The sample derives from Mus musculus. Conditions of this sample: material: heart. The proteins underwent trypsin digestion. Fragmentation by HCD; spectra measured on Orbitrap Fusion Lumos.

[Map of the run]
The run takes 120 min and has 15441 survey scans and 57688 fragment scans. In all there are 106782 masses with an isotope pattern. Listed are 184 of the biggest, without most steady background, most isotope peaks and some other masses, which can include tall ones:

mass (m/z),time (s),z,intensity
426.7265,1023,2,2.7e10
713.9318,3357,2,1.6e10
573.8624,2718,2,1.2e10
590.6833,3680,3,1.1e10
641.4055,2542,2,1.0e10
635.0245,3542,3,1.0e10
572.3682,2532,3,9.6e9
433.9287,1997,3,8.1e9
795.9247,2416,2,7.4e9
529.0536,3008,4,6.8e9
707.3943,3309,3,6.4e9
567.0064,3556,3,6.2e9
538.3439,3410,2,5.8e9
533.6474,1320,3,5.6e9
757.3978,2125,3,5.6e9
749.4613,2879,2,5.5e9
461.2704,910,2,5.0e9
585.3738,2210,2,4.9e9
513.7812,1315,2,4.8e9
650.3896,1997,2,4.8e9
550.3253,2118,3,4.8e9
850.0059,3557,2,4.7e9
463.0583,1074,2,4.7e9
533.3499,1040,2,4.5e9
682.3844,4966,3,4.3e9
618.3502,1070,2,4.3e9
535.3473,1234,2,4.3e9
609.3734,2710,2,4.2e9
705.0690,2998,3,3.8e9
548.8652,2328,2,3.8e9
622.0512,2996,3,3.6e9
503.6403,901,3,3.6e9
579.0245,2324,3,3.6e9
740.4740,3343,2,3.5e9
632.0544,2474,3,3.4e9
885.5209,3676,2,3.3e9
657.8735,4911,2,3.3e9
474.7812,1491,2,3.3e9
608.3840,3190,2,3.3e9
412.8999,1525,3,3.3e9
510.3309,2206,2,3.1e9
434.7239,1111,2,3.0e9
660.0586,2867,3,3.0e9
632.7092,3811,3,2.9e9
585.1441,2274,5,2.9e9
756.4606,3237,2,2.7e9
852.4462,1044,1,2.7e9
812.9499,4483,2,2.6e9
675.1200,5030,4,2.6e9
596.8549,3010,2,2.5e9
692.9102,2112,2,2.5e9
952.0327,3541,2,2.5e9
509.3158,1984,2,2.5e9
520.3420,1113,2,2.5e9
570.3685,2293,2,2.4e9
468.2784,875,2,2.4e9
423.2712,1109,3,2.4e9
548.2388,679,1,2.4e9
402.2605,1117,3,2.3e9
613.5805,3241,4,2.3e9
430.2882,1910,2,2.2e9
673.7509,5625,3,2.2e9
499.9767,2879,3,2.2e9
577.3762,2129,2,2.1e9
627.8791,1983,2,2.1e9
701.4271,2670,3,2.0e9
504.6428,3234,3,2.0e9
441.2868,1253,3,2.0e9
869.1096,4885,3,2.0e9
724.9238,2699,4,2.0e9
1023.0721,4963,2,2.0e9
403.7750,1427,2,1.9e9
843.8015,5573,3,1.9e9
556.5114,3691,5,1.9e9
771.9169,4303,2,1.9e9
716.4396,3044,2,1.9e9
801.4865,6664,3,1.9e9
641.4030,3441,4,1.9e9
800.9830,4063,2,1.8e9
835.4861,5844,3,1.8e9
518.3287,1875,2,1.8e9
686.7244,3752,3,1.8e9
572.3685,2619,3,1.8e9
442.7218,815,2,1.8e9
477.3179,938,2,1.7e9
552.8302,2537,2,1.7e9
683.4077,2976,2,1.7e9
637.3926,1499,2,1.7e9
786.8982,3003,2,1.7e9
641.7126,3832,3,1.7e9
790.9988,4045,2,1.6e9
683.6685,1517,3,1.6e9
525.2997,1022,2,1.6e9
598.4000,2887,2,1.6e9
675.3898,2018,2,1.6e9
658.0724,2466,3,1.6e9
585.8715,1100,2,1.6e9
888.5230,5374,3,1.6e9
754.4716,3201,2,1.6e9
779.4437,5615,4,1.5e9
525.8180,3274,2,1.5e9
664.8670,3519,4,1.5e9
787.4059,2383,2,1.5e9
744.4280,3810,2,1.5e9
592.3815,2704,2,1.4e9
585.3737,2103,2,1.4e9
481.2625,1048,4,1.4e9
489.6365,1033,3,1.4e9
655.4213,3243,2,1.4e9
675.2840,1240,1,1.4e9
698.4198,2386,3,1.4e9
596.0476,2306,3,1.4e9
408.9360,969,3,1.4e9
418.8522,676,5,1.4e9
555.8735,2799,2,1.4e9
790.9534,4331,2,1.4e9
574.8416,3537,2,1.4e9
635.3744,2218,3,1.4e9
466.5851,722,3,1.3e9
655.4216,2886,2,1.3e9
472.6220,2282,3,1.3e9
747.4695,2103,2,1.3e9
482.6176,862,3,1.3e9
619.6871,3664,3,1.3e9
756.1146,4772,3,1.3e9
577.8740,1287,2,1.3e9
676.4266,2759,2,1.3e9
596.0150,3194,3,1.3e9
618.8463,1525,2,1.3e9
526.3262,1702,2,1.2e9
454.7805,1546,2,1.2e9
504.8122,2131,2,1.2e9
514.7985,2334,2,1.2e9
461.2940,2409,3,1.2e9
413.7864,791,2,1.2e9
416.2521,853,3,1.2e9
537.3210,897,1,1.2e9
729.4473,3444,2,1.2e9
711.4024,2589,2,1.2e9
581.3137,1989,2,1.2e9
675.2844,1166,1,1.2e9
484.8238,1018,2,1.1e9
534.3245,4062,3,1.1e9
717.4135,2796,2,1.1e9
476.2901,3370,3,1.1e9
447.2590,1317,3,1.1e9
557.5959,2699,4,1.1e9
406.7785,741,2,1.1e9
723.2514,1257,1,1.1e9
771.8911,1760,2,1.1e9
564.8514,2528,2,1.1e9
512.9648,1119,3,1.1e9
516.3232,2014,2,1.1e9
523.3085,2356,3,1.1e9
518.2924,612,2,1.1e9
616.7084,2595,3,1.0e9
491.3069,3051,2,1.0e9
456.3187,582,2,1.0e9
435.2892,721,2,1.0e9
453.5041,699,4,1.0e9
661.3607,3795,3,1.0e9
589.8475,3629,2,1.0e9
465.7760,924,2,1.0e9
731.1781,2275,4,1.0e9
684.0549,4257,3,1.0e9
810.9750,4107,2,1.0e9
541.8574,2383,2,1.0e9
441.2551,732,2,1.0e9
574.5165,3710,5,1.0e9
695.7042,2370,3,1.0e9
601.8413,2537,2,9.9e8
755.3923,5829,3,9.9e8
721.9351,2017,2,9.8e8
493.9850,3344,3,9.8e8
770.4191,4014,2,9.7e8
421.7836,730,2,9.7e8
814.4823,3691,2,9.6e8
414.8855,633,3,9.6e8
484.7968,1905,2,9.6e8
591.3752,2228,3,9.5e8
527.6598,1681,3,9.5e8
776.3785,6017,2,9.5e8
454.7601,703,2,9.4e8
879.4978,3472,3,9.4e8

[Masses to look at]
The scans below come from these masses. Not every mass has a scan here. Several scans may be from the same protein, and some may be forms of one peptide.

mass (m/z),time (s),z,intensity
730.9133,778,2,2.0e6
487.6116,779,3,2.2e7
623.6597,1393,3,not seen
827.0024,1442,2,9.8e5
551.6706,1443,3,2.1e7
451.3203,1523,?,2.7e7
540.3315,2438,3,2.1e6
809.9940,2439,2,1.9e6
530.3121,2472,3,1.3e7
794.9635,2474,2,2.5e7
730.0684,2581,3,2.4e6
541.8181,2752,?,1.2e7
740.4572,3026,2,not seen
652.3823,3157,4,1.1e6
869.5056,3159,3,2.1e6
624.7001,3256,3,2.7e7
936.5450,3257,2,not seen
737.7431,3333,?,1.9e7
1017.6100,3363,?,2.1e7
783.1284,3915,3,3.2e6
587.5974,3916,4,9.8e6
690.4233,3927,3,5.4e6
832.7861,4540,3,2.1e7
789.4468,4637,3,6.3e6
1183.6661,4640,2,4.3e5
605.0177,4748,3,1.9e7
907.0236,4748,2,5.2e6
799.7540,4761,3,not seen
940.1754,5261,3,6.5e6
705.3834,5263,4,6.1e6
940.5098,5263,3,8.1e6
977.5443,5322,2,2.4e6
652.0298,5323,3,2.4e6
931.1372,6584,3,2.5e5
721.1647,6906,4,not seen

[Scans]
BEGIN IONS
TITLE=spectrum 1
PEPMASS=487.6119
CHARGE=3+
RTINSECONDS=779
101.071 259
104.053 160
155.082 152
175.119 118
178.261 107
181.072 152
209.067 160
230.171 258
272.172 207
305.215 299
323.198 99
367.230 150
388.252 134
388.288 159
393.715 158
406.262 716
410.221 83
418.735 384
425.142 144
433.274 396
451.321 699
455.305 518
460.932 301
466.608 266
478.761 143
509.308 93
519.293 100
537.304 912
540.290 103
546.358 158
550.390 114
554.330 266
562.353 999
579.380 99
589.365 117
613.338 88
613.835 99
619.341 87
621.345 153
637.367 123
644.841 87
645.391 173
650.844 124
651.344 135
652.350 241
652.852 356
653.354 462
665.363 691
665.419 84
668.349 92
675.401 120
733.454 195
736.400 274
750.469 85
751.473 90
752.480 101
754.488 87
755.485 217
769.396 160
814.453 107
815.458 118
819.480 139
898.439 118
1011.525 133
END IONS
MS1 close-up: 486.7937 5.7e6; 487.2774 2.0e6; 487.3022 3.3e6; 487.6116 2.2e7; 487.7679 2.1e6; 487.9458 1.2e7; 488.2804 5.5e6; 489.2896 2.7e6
Peak labels: 101.071 Imm-Q | 175.119 y1 | 272.172 y2 | 305.215 tag ion | 393.715 y6 2+ | 433.274 b1 | 540.290 y4-NH3 | 546.358 b2 | 668.349 y5-NH3 | 675.401 b3 | 769.396 y6-NH3 | 898.439 y7-NH3 | 1011.525 y8-NH3
ID: [TMTpro]-QIETQERPR
ID confidence: 90%
Not ruled out: n/a

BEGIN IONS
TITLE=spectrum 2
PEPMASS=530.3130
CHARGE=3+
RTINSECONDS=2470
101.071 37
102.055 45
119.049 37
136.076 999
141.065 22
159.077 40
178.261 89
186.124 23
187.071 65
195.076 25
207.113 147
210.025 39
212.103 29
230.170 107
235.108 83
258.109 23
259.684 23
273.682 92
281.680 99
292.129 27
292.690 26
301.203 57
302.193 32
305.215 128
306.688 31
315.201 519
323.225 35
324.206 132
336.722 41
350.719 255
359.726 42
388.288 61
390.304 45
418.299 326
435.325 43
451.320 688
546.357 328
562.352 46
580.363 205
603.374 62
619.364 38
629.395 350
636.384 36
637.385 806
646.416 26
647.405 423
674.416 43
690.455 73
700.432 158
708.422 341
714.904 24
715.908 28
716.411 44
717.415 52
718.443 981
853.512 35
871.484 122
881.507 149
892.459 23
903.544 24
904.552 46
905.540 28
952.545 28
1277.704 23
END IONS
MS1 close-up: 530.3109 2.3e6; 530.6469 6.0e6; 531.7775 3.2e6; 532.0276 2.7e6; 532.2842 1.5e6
Peak labels: 101.071 Imm-Q | 102.055 Imm-E | 136.076 Imm-Y | 159.077 internal GE-CO | 187.071 internal GE | 207.113 internal AY-CO | 235.108 internal AY | 258.109 internal AGE | 281.680 y2-H2O 2+ | 292.129 internal YAG | 305.215 tag ion | 390.304 a1 | 418.299 b1 | 451.320 y1 | 546.357 b2 | 562.352 y2-H2O | 580.363 y2 | 629.395 b3-H2O | 637.385 y3 | 647.405 b3 | 700.432 b4-H2O | 708.422 y4 | 718.443 b4 | 853.512 a5 | 871.484 y5 | 881.507 b5 | 952.545 b6
ID: [TMTpro]-LQTAYAGEK[TMTpro]
ID confidence: 99%
Not ruled out: n/a

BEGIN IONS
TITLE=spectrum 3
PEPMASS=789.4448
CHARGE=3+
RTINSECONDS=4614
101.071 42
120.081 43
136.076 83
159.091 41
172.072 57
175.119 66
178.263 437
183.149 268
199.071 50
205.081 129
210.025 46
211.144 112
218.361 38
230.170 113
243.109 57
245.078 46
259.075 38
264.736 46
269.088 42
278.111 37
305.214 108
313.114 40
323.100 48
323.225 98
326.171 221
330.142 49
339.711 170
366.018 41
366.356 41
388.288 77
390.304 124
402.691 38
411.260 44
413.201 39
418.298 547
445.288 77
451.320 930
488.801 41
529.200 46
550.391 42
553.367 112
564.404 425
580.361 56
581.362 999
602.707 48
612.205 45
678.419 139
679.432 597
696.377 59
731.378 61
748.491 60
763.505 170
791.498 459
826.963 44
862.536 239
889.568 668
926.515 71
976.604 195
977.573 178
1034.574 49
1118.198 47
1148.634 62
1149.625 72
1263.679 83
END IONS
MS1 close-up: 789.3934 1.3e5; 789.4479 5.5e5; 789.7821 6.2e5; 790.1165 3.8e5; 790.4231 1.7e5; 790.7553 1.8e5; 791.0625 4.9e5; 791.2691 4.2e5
Peak labels: 101.071 Imm-Q | 136.076 Imm-Y | 172.072 internal GN | 183.149 internal PI-CO | 211.144 internal PI | 243.109 internal NQ | 305.214 tag ion | 326.171 internal PID | 330.142 internal NQS | 390.304 a1 | 413.201 internal SPID | 418.298 b1 | 445.288 y5 2+ | 451.320 y1 | 488.801 y6 2+ | 553.367 a2 | 564.404 y2 | 581.362 b2 | 678.419 b3 | 679.432 y3 | 763.505 a4 | 791.498 b4 | 862.536 b5 | 889.568 y5 | 976.604 y6 | 1148.634 b8
ID: [TMTpro]-LYPIAN[Deamidated]GNNQSPIDIK[TMTpro]
ID confidence: 99%
Not ruled out: n/a

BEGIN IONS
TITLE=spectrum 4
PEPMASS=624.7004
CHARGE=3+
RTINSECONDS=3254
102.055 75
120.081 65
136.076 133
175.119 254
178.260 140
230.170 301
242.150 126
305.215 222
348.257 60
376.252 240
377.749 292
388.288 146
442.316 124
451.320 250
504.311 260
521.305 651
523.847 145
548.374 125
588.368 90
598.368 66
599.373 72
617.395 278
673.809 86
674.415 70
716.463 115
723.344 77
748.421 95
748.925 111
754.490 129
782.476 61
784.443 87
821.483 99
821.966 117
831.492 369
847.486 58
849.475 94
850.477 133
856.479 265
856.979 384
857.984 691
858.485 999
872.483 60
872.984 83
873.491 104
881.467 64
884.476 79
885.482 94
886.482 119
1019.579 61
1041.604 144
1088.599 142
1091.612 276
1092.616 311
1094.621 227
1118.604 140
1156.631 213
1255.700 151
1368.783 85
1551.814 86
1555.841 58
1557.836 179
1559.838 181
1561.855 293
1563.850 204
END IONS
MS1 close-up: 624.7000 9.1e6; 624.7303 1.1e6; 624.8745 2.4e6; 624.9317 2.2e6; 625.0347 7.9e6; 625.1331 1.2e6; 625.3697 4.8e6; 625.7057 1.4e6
Peak labels: 120.081 Imm-F | 175.119 y1 | 305.215 tag ion | 348.257 a1 | 376.252 b1 | 377.749 y3 2+ | 504.311 b2 | 521.305 y6 2+ | 617.395 b3 | 716.463 b4 | 748.925 y10 2+ | 754.490 y3 | 831.492 b5 | 1041.604 y6 | 1118.604 b8 | 1156.631 y7 | 1255.700 y8 | 1368.783 y9
ID: [TMTpro]-AQLVDTADK[TMTpro]FR
ID confidence: 99%
Not ruled out: n/a

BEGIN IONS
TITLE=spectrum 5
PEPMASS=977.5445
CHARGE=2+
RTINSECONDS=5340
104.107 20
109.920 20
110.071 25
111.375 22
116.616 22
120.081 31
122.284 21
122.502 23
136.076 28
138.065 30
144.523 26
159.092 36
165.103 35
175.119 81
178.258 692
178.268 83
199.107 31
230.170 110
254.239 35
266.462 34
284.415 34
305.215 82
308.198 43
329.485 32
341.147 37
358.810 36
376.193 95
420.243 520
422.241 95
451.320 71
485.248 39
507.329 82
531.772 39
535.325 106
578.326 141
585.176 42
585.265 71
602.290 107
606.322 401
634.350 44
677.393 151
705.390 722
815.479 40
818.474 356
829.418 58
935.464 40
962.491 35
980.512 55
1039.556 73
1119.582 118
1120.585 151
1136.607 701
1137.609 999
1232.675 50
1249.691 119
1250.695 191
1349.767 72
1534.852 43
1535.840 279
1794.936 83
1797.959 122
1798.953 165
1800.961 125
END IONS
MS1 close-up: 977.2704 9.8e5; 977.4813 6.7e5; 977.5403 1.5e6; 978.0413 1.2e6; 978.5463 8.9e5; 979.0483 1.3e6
Peak labels: 159.092 Imm-W | 175.119 y1 | 305.215 tag ion | 308.198 internal IPP | 341.147 internal PEN | 376.193 y3 | 420.243 b1 | 422.241 internal PPIN | 535.325 internal PPINL | 578.326 a2 | 585.265 y5-NH3 | 602.290 y5 | 606.322 b2 | 677.393 a3 | 705.390 b3 | 818.474 b4 | 829.418 y7 | 1039.556 y9 | 1119.582 y10-NH3 | 1120.585 y10-NH3 isotope | 1136.607 y10 | 1232.675 y11-NH3 | 1249.691 y11 | 1534.852 y13
ID: [TMTpro]-DWVIPPINLPENSR
ID confidence: 99%
Not ruled out: n/a

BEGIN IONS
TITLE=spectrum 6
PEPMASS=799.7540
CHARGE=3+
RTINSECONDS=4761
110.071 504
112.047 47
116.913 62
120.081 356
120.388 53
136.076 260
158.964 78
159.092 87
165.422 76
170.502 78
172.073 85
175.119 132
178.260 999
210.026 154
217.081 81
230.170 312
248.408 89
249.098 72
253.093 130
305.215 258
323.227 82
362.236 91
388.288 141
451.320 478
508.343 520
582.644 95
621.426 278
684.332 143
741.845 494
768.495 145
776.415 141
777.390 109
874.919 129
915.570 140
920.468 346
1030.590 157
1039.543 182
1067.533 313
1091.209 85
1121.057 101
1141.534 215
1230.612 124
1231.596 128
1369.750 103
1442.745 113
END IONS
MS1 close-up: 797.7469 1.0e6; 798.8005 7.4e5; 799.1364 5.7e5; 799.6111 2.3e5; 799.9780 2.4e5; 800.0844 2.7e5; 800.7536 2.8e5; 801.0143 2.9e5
Peak labels: 110.071 Imm-H | 120.081 Imm-F | 136.076 Imm-Y | 217.081 internal ES | 253.093 internal HD | 305.215 tag ion | 362.236 b1 | 451.320 y1 | 508.343 y2 | 621.426 y3 | 684.332 b10 2+ | 741.845 b11 2+ | 768.495 y4 | 776.415 b5 | 915.570 y5 | 920.468 b7 | 1030.590 y6 | 1039.543 a8 | 1067.533 b8
ID: [TMTpro]-GPSTESGFYHDFFLGK[TMTpro]
ID confidence: 99%
Not ruled out: n/a

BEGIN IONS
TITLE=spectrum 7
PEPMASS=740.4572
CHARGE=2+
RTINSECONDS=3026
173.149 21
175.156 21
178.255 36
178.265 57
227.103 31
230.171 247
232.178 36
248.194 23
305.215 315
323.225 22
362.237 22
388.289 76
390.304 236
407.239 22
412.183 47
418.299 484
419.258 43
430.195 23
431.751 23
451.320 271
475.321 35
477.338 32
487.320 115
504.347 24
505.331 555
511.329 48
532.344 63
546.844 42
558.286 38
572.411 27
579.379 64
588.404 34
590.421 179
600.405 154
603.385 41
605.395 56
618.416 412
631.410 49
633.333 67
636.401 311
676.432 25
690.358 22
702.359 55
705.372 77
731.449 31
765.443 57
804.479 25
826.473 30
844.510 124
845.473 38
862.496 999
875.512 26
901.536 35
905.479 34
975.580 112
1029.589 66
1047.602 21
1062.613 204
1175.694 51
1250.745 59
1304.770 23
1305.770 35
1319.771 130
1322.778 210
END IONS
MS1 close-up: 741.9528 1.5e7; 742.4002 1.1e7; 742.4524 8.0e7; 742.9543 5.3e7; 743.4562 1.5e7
Peak labels: 227.103 internal PE | 305.215 tag ion | 390.304 a1 | 412.183 internal PEGQ | 418.299 b1 | 431.751 y5 2+ | 451.320 y1 | 477.338 a2 | 487.320 b2-H2O | 505.331 b2 | 579.379 y2 | 590.421 a3 | 600.405 b3-H2O | 618.416 b3 | 636.401 y3 | 731.449 precursor-H2O 2+ | 765.443 y4 | 844.510 b5 | 845.473 y5-NH3 | 862.496 y5 | 901.536 b6 | 975.580 y6 | 1029.589 b7 | 1062.613 y7
ID: [TMTpro]-ISLPEGQK[TMTpro]
ID confidence: 99%
Not ruled out: n/a

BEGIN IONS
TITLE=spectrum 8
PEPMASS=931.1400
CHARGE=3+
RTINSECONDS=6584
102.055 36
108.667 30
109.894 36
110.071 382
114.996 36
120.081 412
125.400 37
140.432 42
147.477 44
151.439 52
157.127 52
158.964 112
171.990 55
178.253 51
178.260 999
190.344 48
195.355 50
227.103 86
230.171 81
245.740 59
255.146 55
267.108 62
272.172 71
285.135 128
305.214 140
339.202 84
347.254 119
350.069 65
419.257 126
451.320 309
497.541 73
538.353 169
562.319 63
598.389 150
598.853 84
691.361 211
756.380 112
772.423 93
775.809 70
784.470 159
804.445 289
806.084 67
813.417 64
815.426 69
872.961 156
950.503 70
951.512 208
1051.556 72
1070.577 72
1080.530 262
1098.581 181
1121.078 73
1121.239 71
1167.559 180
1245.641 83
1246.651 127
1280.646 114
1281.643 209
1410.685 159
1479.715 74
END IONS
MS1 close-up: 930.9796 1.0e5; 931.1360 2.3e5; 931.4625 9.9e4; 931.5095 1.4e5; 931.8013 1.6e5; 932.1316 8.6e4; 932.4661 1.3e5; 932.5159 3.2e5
Peak labels: 102.055 Imm-E | 110.071 Imm-H | 120.081 Imm-F | 255.146 y2-NH3 | 272.172 y2 | 305.214 tag ion | 562.319 b2 | 691.361 b3 | 756.380 b9 2+ | 804.445 b4 | 951.512 b5 | 1080.530 y9 | 1098.581 b6 | 1167.559 y10 | 1245.641 b7 | 1246.651 b7 isotope | 1280.646 y11
ID: [TMTpro]-EQELFFFHELSPGSC[Carbamidomethyl]FFLPR
ID confidence: 99%
Not ruled out: n/a

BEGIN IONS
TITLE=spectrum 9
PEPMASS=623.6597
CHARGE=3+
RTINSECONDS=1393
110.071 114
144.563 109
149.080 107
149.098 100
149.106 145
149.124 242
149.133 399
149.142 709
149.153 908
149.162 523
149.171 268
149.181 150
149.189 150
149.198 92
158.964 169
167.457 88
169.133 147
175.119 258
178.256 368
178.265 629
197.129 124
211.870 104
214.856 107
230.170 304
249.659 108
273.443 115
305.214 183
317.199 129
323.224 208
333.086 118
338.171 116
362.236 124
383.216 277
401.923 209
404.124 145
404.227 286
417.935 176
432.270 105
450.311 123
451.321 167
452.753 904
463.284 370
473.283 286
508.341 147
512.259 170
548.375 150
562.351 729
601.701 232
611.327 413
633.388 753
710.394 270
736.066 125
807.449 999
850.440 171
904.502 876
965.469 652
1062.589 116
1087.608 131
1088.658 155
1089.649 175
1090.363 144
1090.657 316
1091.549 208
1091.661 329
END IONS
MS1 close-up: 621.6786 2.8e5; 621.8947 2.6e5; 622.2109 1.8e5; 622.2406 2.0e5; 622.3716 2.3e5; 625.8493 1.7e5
Peak labels: 110.071 Imm-H | 169.133 internal PV-CO | 175.119 y1 | 197.129 internal PV | 305.214 tag ion | 333.086 internal C[Carbamidomethyl]GD | 362.236 b1 | 383.216 y3 | 404.124 internal AC[Carbamidomethyl]GD | 404.227 y7 2+ | 452.753 y8 2+ | 463.284 b2 | 512.259 y4 | 562.351 b3 | 611.327 y5 | 633.388 b4 | 710.394 y6 | 807.449 y7 | 850.440 b6 | 904.502 y8 | 965.469 b7
ID: [TMTpro]-GTVAC[Carbamidomethyl]GDPPVVEHAR
ID confidence: 99%
Not ruled out: n/a

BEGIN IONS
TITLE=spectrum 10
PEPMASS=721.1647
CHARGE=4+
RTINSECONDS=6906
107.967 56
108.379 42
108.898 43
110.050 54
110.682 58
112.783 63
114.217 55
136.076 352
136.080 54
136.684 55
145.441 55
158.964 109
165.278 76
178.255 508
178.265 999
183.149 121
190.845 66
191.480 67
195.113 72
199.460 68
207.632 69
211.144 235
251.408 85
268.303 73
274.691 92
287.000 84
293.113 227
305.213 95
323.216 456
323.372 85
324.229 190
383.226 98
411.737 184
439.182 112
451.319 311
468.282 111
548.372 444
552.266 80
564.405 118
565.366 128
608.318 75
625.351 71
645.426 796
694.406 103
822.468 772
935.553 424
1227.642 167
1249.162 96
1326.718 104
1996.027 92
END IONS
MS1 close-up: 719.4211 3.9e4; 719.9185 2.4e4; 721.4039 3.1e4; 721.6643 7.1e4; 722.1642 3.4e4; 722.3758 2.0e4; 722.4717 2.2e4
Peak labels: 136.076 Imm-Y | 183.149 internal PI-CO | 195.113 internal PP | 211.144 internal PI | 274.691 y2 2+ | 293.113 internal YE | 305.213 tag ion | 323.216 y3 2+ | 324.229 internal PII | 451.319 y1 | 548.372 y2 | 565.366 b2 | 645.426 y3 | 694.406 b3 | 822.468 b5 | 935.553 b6 | 1326.718 b9
ID: [TMTpro]-FLEAGIYEVPIIITDSGNPPK[TMTpro]
ID confidence: 90%
Not ruled out: n/a

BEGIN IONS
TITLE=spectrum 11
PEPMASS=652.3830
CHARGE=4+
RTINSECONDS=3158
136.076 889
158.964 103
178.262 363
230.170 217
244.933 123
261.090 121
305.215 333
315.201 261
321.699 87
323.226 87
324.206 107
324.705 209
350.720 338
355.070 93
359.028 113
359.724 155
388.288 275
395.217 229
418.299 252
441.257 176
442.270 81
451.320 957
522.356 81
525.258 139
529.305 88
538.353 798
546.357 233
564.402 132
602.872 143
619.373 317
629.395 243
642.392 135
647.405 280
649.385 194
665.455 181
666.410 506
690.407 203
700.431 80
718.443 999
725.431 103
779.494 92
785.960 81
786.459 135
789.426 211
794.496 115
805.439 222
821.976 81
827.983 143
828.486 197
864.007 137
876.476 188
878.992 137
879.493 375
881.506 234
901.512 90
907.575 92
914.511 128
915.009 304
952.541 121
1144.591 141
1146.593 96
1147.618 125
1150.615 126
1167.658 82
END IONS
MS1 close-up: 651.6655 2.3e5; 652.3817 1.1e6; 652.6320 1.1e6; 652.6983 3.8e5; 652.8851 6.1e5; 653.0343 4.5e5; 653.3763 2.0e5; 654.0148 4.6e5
Compared with scan 2, the neutral mass is about 1017.59 Da heavier. Shared peaks include scan 2's b1, b2, b3, b4, b5, b6 and y1.
Peak labels: 136.076 Imm-Y | 305.215 tag ion | 324.705 y3-H2O 2+ | 418.299 b1 | 451.320 y1 | 538.353 y2 | 546.357 b2 | 619.373 internal GEK[TMTpro] | 629.395 b3-H2O | 647.405 b3 | 649.385 y3-NH3 | 666.410 y3 | 690.407 internal AGEK[TMTpro] | 700.431 b4-H2O | 718.443 b4 | 779.494 y4 | 785.960 b9 2+ | 786.459 b9 2+ isotope | 827.983 y10 2+ | 828.486 y10 2+ isotope | 878.992 b11 2+ | 881.506 b5 | 914.511 b12 2+ | 952.541 b6
ID: [TMTpro]-LQTAYAGEK[TMTpro]ADAIQSK[TMTpro]
ID confidence: 99%
Not ruled out: n/a

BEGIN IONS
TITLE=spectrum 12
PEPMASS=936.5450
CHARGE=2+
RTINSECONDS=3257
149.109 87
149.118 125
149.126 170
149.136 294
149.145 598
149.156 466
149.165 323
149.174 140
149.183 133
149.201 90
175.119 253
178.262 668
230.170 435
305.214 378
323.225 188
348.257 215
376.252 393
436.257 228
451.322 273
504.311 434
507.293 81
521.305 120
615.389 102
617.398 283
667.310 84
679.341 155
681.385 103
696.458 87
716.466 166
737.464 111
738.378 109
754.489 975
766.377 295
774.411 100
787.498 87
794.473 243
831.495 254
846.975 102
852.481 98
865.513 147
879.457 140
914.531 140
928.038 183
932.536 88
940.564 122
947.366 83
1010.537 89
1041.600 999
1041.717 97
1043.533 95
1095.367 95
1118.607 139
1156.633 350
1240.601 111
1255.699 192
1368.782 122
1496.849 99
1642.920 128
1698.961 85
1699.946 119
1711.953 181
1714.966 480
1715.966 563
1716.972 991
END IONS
Same neutral mass as scan 4, in a different charge state and at about the same time. The peaks in common include that scan's b8, y1, y3, y6, y6 2+, y7, y8 and y9.
Peak labels: 175.119 y1 | 305.214 tag ion | 348.257 a1 | 376.252 b1 | 504.311 b2 | 521.305 y6 2+ | 617.398 b3 | 716.466 b4 | 737.464 y3-NH3 | 754.489 y3 | 831.495 b5 | 852.481 y4-NH3 | 914.531 b6-H2O | 928.038 precursor-NH3 2+ | 932.536 b6 | 940.564 y5 | 1041.600 y6 | 1118.607 b8 | 1156.633 y7 | 1255.699 y8 | 1368.782 y9 | 1496.849 y10
ID: [TMTpro]-AQLVDTADK[TMTpro]FR
ID confidence: 99%
Not ruled out: n/a

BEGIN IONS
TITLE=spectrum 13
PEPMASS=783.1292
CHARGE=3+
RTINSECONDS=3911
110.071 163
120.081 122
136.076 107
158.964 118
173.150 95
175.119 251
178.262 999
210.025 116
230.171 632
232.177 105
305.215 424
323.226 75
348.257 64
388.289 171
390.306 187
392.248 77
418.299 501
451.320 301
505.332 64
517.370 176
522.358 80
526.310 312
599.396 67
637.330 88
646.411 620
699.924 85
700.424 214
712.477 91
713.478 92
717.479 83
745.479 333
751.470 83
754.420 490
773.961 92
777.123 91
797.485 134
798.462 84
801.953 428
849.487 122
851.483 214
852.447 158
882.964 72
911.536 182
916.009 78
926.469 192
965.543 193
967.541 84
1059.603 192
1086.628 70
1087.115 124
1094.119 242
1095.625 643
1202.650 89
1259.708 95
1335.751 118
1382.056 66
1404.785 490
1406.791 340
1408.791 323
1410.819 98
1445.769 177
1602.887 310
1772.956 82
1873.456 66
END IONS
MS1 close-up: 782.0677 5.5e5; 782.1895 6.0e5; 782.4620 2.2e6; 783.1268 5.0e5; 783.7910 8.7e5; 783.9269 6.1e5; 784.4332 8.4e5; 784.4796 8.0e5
Peak labels: 110.071 Imm-H | 120.081 Imm-F | 175.119 y1 | 305.215 tag ion | 390.306 a1 | 418.299 b1 | 517.370 b2 | 526.310 y4 | 646.411 b3 | 717.479 a4 | 745.479 b4 | 754.420 y6 | 777.123 precursor-H2O 3+ | 797.485 b9 2+ | 801.953 y11 2+ | 851.483 y12 2+ | 911.536 b11 2+ | 916.009 y13 2+ | 926.469 y8 | 965.543 y14 2+ | 1602.887 y11
ID: [TMTpro]-IVEVPFK[TMTpro]GDVEHTIR
ID confidence: 99%
Not ruled out: n/a

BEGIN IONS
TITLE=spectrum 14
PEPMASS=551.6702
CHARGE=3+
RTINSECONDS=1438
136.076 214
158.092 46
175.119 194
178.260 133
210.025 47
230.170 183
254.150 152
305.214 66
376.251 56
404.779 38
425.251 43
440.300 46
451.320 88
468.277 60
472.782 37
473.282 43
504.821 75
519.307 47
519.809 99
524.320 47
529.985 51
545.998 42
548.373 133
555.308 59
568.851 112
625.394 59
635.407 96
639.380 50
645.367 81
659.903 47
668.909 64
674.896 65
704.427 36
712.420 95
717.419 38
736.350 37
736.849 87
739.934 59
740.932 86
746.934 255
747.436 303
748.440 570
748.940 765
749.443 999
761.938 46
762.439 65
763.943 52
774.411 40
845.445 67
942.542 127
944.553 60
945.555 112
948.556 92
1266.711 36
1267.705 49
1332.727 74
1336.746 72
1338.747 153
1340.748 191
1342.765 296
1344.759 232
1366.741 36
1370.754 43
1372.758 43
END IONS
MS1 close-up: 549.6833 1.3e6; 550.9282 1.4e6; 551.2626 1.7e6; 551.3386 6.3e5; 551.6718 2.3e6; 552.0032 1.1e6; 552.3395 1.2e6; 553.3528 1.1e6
Peak labels: 158.092 y1-NH3 | 175.119 y1 | 305.214 tag ion | 376.251 b1 | 404.779 b2 2+ | 440.300 b3 2+ | 504.821 b4 2+ | 545.998 precursor-NH3 3+ | 568.851 b5 2+ | 625.394 b6 2+ | 639.380 y9 2+ | 645.367 y6 | 659.903 b7-H2O 2+ | 668.909 b7 2+ | 704.427 b8 2+ | 774.411 y7 | 845.445 y8
ID: [TMTpro]-AK[TMTpro]AEQLSAAR
ID confidence: 90%
Not ruled out: n/a

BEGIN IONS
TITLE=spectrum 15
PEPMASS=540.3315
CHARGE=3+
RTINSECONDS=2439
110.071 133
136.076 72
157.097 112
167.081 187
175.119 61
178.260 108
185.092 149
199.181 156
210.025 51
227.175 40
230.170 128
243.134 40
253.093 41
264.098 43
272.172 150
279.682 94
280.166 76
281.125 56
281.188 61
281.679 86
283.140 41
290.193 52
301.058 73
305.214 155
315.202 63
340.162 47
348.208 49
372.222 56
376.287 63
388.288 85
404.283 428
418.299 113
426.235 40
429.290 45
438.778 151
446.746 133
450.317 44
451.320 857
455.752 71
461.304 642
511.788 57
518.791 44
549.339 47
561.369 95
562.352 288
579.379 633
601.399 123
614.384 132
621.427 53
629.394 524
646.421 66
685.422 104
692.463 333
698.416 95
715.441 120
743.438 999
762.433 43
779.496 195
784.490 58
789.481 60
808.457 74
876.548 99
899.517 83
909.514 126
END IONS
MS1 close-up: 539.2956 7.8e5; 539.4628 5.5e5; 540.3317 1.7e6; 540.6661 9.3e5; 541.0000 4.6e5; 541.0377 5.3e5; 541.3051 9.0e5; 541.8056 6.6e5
Peak labels: 157.097 internal PS-CO | 167.081 internal PS-H2O | 185.092 internal PS | 281.679 y2-NH3 2+ | 283.140 internal PAN | 290.193 y2 2+ | 305.214 tag ion | 340.162 internal GPAN | 376.287 a1 | 404.283 b1 | 426.235 internal PSLQ | 438.778 y5 2+ | 451.320 y1 | 461.304 b2 | 561.369 y2-H2O | 562.352 y2-NH3 | 579.379 y2 | 601.399 a4 | 629.394 b4 | 692.463 y3 | 715.441 a5 | 743.438 b5 | 779.496 y4 | 876.548 y5 | 909.514 b7-H2O
ID: [TMTpro]-VGPANPSLQK[TMTpro]
ID confidence: 99%
Not ruled out: n/a

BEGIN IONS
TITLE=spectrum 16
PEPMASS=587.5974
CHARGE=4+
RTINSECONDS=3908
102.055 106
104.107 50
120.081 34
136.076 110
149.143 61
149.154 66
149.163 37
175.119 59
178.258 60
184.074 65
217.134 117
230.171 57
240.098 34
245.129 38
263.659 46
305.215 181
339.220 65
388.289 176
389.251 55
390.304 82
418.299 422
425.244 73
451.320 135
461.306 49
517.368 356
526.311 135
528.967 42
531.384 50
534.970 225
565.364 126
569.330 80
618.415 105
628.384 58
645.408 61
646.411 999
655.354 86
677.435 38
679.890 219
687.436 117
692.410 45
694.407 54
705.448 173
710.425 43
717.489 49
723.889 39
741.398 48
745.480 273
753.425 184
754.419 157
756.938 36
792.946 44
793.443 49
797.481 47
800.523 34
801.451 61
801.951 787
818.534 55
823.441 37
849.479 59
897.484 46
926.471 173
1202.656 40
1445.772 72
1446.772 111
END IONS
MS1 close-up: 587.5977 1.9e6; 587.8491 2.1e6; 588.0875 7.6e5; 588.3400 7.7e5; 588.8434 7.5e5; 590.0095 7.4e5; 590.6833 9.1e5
Same neutral mass as scan 13, at another charge and at about the same time. Recurring here: that scan's b3, b4, b9 2+, y1, y4, y6, y8 and y11 2+.
Peak labels: 102.055 Imm-E | 120.081 Imm-F | 175.119 y1 | 217.134 internal PF-CO | 245.129 internal PF | 263.659 y4 2+ | 305.215 tag ion | 389.251 y3 | 390.304 a1 | 418.299 b1 | 517.368 b2 | 526.311 y4 | 534.970 y11 3+ | 618.415 a3 | 646.411 b3 | 655.354 y5 | 677.435 internal PFK[TMTpro] | 679.890 y9 2+ | 717.489 a4 | 745.480 b4 | 753.425 y10 2+ | 754.419 y6 | 792.946 y11-H2O 2+ | 793.443 y11-NH3 2+ | 797.481 b9 2+ | 801.951 y11 2+ | 849.479 internal PFK[TMTpro]GD | 926.471 y8
ID: [TMTpro]-IVEVPFK[TMTpro]GDVEHTIR
ID confidence: 99%
Not ruled out: n/a

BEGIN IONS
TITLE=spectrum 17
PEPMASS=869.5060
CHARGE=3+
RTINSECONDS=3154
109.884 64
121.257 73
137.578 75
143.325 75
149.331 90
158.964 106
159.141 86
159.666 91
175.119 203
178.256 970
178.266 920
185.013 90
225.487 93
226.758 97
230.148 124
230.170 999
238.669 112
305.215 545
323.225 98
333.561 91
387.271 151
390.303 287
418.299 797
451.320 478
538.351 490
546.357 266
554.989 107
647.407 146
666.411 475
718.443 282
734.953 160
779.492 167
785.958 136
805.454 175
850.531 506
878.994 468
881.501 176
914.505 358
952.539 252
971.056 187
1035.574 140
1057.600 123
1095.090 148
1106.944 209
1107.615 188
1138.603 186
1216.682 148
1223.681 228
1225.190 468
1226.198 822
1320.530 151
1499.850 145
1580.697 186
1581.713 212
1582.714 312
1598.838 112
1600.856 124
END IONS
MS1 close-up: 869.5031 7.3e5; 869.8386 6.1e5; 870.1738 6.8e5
Same neutral mass as scan 11, at another charge and at about the same time. The peaks in common include scan 11's b6, b9 2+, b11 2+, b12 2+, y1, y2, y3 and y4.
Peak labels: 305.215 tag ion | 390.303 a1 | 418.299 b1 | 451.320 y1 | 538.351 y2 | 546.357 b2 | 647.407 b3 | 666.411 y3 | 718.443 b4 | 734.953 y8 2+ | 779.492 y4 | 785.958 b9 2+ | 850.531 y5 | 878.994 b11 2+ | 881.501 b5 | 914.505 b12 2+ | 952.539 b6 | 971.056 b13 2+ | 1138.603 b8
ID: [TMTpro]-LQTAYAGEK[TMTpro]ADAIQSK[TMTpro]
ID confidence: 99%
Not ruled out: n/a

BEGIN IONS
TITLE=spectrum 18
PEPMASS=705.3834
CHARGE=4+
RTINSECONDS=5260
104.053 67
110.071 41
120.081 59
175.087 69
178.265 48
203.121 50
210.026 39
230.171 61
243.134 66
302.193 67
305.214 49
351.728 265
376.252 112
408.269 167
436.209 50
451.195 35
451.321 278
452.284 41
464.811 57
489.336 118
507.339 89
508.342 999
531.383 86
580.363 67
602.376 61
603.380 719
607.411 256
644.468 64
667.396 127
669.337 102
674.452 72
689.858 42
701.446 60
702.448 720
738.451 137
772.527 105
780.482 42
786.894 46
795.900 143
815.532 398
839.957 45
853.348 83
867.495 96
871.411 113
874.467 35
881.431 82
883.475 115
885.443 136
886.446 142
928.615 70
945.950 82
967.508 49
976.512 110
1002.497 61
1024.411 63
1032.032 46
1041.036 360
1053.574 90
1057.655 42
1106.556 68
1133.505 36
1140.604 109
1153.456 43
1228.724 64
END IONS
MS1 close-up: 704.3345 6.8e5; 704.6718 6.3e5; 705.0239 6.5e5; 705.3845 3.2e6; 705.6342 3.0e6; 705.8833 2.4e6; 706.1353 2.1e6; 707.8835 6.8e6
Peak labels: 104.053 Imm-M | 110.071 Imm-H | 243.134 internal LE | 305.214 tag ion | 376.252 b1 | 451.195 internal PDTH | 451.321 y1 | 489.336 b2 | 508.342 y2 | 603.380 b3 | 607.411 y3 | 674.452 a4 | 689.858 y9 2+ | 702.448 b4 | 738.451 y4 | 786.894 y11-H2O 2+ | 795.900 y11 2+ | 815.532 b5 | 839.957 b13 2+ | 867.495 y5 | 874.467 b14-H2O 2+ | 881.431 y13 2+ | 883.475 b14 2+ | 928.615 b6 | 945.950 y14 2+ | 967.508 b15-H2O 2+ | 976.512 b15 2+ | 1002.497 y15 2+ | 1032.032 b16-H2O 2+ | 1041.036 b16 2+ | 1053.574 y6 | 1057.655 b7 | 1106.556 b17 2+ | 1140.604 y7 | 1228.724 b9
ID: [TMTpro]-AINVLLEGNPDTHSWEMVGK[TMTpro]
ID confidence: 99%
Not ruled out: n/a

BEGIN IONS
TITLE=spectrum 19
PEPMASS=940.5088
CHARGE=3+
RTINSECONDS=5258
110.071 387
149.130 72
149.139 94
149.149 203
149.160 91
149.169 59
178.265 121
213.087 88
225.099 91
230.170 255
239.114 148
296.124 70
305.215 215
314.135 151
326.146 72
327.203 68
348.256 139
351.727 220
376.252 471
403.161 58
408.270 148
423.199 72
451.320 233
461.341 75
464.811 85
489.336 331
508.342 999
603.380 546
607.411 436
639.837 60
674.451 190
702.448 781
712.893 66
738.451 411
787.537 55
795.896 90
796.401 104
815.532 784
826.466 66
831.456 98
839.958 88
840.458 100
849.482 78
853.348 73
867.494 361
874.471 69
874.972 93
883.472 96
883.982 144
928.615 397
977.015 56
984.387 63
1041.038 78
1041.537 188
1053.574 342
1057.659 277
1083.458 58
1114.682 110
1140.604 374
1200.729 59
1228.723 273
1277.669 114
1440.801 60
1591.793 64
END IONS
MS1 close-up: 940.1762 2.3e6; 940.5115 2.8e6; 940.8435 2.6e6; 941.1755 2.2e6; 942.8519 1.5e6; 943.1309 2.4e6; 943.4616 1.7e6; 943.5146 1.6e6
Peak labels: 110.071 Imm-H | 213.087 internal PD | 225.099 internal HS | 239.114 internal TH | 296.124 internal PDT-H2O | 305.215 tag ion | 314.135 internal PDT | 326.146 internal THS | 327.203 internal INV | 348.256 a1 | 376.252 b1 | 403.161 internal SWE | 451.320 y1 | 461.341 a2 | 489.336 b2 | 508.342 y2 | 603.380 b3 | 607.411 y3 | 674.451 a4 | 702.448 b4 | 738.451 y4 | 787.537 a5 | 795.896 y11 2+ | 796.401 y11 2+ isotope | 815.532 b5 | 839.958 b13 2+ | 840.458 b13 2+ isotope | 849.482 y5-H2O | 867.494 y5 | 874.471 b14-H2O 2+ | 874.972 b14-H2O 2+ isotope | 883.472 b14 2+ | 883.982 b14 2+ isotope | 928.615 b6 | 1041.038 b16 2+ | 1041.537 b16 2+ isotope | 1053.574 y6 | 1057.659 b7 | 1114.682 b8 | 1140.604 y7 | 1200.729 a9 | 1228.723 b9 | 1277.669 y8 | 1440.801 b11
ID: [TMTpro]-AINVLLEGNPDTHSWEMVGK[TMTpro] with an M+1 precursor
ID confidence: 90%
Not ruled out: n/a

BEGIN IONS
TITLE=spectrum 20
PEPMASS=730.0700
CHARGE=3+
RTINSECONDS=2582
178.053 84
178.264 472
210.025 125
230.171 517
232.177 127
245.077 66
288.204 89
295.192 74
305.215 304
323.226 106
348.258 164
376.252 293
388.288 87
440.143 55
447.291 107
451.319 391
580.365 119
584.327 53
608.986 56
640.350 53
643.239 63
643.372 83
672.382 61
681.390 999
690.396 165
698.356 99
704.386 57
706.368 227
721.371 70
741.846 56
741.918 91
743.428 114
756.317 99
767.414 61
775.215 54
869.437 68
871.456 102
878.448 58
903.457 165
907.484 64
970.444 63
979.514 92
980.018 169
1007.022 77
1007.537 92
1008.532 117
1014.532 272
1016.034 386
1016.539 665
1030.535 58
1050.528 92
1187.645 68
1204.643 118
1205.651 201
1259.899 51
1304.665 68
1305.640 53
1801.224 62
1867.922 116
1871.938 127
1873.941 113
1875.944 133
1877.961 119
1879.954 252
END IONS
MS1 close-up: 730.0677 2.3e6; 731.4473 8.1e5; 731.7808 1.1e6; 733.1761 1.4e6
Peak labels: 305.215 tag ion | 348.258 a1 | 376.252 b1 | 447.291 b2 | 451.319 y1 | 580.365 y2 | 643.372 b7 2+ | 706.368 b5 | 741.918 y6 2+ | 743.428 y3 | 869.437 b10 2+ | 871.456 y9 2+ | 903.457 y4 | 1050.528 y5
ID: [TMTpro]-AAGSDK[TMTpro]FC[Carbamidomethyl]YEK[TMTpro]
ID confidence: 99%
Not ruled out: n/a

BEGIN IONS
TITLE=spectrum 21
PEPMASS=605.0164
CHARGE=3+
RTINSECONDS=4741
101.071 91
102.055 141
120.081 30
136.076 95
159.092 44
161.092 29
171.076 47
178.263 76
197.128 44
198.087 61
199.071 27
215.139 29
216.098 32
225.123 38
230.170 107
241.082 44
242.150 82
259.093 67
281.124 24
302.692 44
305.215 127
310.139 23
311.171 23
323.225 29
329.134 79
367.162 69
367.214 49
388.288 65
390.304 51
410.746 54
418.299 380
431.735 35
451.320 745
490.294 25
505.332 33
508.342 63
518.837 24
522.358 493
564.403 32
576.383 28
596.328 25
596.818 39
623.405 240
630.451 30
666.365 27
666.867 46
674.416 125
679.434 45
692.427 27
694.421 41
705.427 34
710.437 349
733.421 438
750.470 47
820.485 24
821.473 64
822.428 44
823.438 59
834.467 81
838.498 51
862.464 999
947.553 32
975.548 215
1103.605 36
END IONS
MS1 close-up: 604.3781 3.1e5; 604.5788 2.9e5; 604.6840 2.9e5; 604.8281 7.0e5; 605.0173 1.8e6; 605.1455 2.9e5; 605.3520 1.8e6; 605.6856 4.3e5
Peak labels: 101.071 Imm-Q | 102.055 Imm-E | 159.092 Imm-W | 198.087 internal QS-H2O | 216.098 internal QS | 241.082 internal EE-H2O | 242.150 internal LQ | 259.093 internal EE | 305.215 tag ion | 390.304 a1 | 410.746 y5-H2O 2+ | 418.299 b1 | 451.320 y1 | 505.332 y2-NH3 | 522.358 y2 | 576.383 a2 | 596.328 y8-H2O 2+ | 596.818 y8-NH3 2+ | 623.405 y3 | 692.427 y4-H2O | 705.427 a3 | 710.437 y4 | 733.421 b3 | 820.485 y5-H2O | 821.473 y5-NH3 | 834.467 a4 | 838.498 y5 | 862.464 b4 | 947.553 a5 | 975.548 b5 | 1103.605 b6
ID: [TMTpro]-LWEELQSTAK[TMTpro]
ID confidence: 99%
Not ruled out: n/a

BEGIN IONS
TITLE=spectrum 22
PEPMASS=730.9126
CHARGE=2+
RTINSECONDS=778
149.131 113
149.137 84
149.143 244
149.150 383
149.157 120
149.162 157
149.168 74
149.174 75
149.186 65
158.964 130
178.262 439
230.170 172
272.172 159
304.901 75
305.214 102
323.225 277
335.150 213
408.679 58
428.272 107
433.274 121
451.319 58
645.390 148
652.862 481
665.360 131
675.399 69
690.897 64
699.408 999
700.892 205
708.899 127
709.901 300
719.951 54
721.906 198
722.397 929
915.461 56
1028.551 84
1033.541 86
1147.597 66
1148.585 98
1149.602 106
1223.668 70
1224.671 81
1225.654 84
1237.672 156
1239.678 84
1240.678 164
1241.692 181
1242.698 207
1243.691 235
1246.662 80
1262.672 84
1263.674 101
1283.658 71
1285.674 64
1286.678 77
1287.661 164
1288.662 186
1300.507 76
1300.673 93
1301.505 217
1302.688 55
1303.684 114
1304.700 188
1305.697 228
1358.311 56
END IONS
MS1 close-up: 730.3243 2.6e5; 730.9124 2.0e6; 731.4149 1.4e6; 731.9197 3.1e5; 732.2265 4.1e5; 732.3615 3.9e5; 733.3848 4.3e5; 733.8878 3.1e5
The same neutral mass as scan 1, at another charge and at about the same time. The peaks in common include scan 1's b1, b3 and y2.
Peak labels: 272.172 y2 | 305.214 tag ion | 428.272 y3 | 433.274 b1 | 675.399 b3 | 721.906 precursor-H2O 2+ | 722.397 precursor-NH3 2+ | 915.461 y7 | 1028.551 y8 | 1033.541 b6
ID: [TMTpro]-QIETQERPR
ID confidence: 99%
Not ruled out: n/a

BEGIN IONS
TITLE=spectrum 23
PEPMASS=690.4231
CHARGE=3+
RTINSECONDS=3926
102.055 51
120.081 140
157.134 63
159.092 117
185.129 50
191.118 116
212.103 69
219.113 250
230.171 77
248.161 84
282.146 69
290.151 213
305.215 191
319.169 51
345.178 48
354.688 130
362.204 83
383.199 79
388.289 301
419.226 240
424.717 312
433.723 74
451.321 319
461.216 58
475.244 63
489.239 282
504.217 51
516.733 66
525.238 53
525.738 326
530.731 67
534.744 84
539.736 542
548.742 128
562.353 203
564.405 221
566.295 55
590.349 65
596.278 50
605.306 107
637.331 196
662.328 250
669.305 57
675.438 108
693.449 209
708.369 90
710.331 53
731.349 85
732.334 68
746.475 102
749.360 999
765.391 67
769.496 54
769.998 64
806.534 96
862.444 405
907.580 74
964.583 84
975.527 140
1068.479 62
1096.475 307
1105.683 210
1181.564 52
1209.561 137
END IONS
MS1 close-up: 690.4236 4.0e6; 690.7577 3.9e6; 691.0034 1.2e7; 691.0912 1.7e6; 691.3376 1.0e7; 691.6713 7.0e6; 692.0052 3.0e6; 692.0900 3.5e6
Peak labels: 102.055 Imm-E | 120.081 Imm-F | 191.118 a2 | 219.113 b2 | 290.151 b3 | 305.215 tag ion | 451.321 y1 | 564.405 y2 | 675.438 y3-H2O | 693.449 y3 | 746.475 internal ALEK[TMTpro] | 769.496 y8 2+ | 769.998 y8 2+ isotope | 806.534 y4 | 907.580 y5 | 964.583 b6 | 1105.683 y7
ID: FAALEK[TMTpro]PTTLELK[TMTpro]
ID confidence: 99%
Not ruled out: n/a

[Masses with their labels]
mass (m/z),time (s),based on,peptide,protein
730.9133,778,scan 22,[TMTpro]-QIETQERPR,Sptb
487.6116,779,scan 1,[TMTpro]-QIETQERPR,Sptb
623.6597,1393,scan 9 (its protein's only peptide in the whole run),[TMTpro]-GTVAC[Carbamidomethyl]GDPPVVEHAR,Acan (rests on one peptide)
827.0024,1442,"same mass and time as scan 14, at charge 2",[TMTpro]-AK[TMTpro]AEQLSAAR,Sptb
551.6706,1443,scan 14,[TMTpro]-AK[TMTpro]AEQLSAAR,Sptb
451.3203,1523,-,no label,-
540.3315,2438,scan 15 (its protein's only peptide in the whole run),[TMTpro]-VGPANPSLQK[TMTpro],Ca1 (rests on one peptide)
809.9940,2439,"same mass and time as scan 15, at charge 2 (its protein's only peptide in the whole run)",[TMTpro]-VGPANPSLQK[TMTpro],Ca1 (rests on one peptide)
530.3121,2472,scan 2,[TMTpro]-LQTAYAGEK[TMTpro],Sptb
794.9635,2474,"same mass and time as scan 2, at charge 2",[TMTpro]-LQTAYAGEK[TMTpro],Sptb
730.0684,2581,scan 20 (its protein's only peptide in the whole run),[TMTpro]-AAGSDK[TMTpro]FC[Carbamidomethyl]YEK[TMTpro],Adam23 (rests on one peptide)
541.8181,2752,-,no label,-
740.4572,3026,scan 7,[TMTpro]-ISLPEGQK[TMTpro],Tars2
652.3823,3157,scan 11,[TMTpro]-LQTAYAGEK[TMTpro]ADAIQSK[TMTpro],Sptb
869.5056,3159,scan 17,[TMTpro]-LQTAYAGEK[TMTpro]ADAIQSK[TMTpro],Sptb
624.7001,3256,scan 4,[TMTpro]-AQLVDTADK[TMTpro]FR,Sptb
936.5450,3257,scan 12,[TMTpro]-AQLVDTADK[TMTpro]FR,Sptb
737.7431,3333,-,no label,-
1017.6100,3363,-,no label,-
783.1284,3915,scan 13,[TMTpro]-IVEVPFK[TMTpro]GDVEHTIR,Gmpr2
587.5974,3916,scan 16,[TMTpro]-IVEVPFK[TMTpro]GDVEHTIR,Gmpr2
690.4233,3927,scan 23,FAALEK[TMTpro]PTTLELK[TMTpro],Sptb
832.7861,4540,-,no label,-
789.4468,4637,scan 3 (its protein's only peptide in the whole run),[TMTpro]-LYPIAN[Deamidated]GNNQSPIDIK[TMTpro],Ca1 (rests on one peptide)
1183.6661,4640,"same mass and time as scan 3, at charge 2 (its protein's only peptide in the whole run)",[TMTpro]-LYPIAN[Deamidated]GNNQSPIDIK[TMTpro],Ca1 (rests on one peptide)
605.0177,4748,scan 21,[TMTpro]-LWEELQSTAK[TMTpro],Sptb
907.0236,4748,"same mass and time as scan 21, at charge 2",[TMTpro]-LWEELQSTAK[TMTpro],Sptb
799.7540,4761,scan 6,[TMTpro]-GPSTESGFYHDFFLGK[TMTpro],Tars2
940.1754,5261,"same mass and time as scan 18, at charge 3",[TMTpro]-AINVLLEGNPDTHSWEMVGK[TMTpro],Ubap2l
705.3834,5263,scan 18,[TMTpro]-AINVLLEGNPDTHSWEMVGK[TMTpro],Ubap2l
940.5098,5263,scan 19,[TMTpro]-AINVLLEGNPDTHSWEMVGK[TMTpro] with an M+1 precursor,Ubap2l
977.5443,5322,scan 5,[TMTpro]-DWVIPPINLPENSR,Cdh2
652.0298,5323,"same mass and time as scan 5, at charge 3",[TMTpro]-DWVIPPINLPENSR,Cdh2
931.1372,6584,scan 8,[TMTpro]-EQELFFFHELSPGSC[Carbamidomethyl]FFLPR,Tars2
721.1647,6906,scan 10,[TMTpro]-FLEAGIYEVPIIITDSGNPPK[TMTpro],Cdh2

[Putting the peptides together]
- Scans 1, 2, 4, 11, 12, 14, 17, 21, 22 and 23: 7 peptides of Spectrin beta chain, erythrocytic (Sptb, P15508). These scans cover residues 1352-1371, 1853-1868, 1888-1898, 1916-1924 and 2056-2068 of its 2128 residues.
- Scans 3 and 15: 2 peptides of Carbonic anhydrase 1 (Ca1, P13634). These scans cover residues 20-35 and 151-160 of its 261 residues.
- Scans 5 and 10: 2 peptides of Cadherin-2 (Cdh2, P15116). These scans cover residues 160-173 and 670-690 of its 906 residues.
- Scans 6, 7 and 8: 3 peptides of Threonine--tRNA ligase, mitochondrial (Tars2, Q3UQ84). These scans cover residues 68-75, 159-174 and 313-332 of its 723 residues.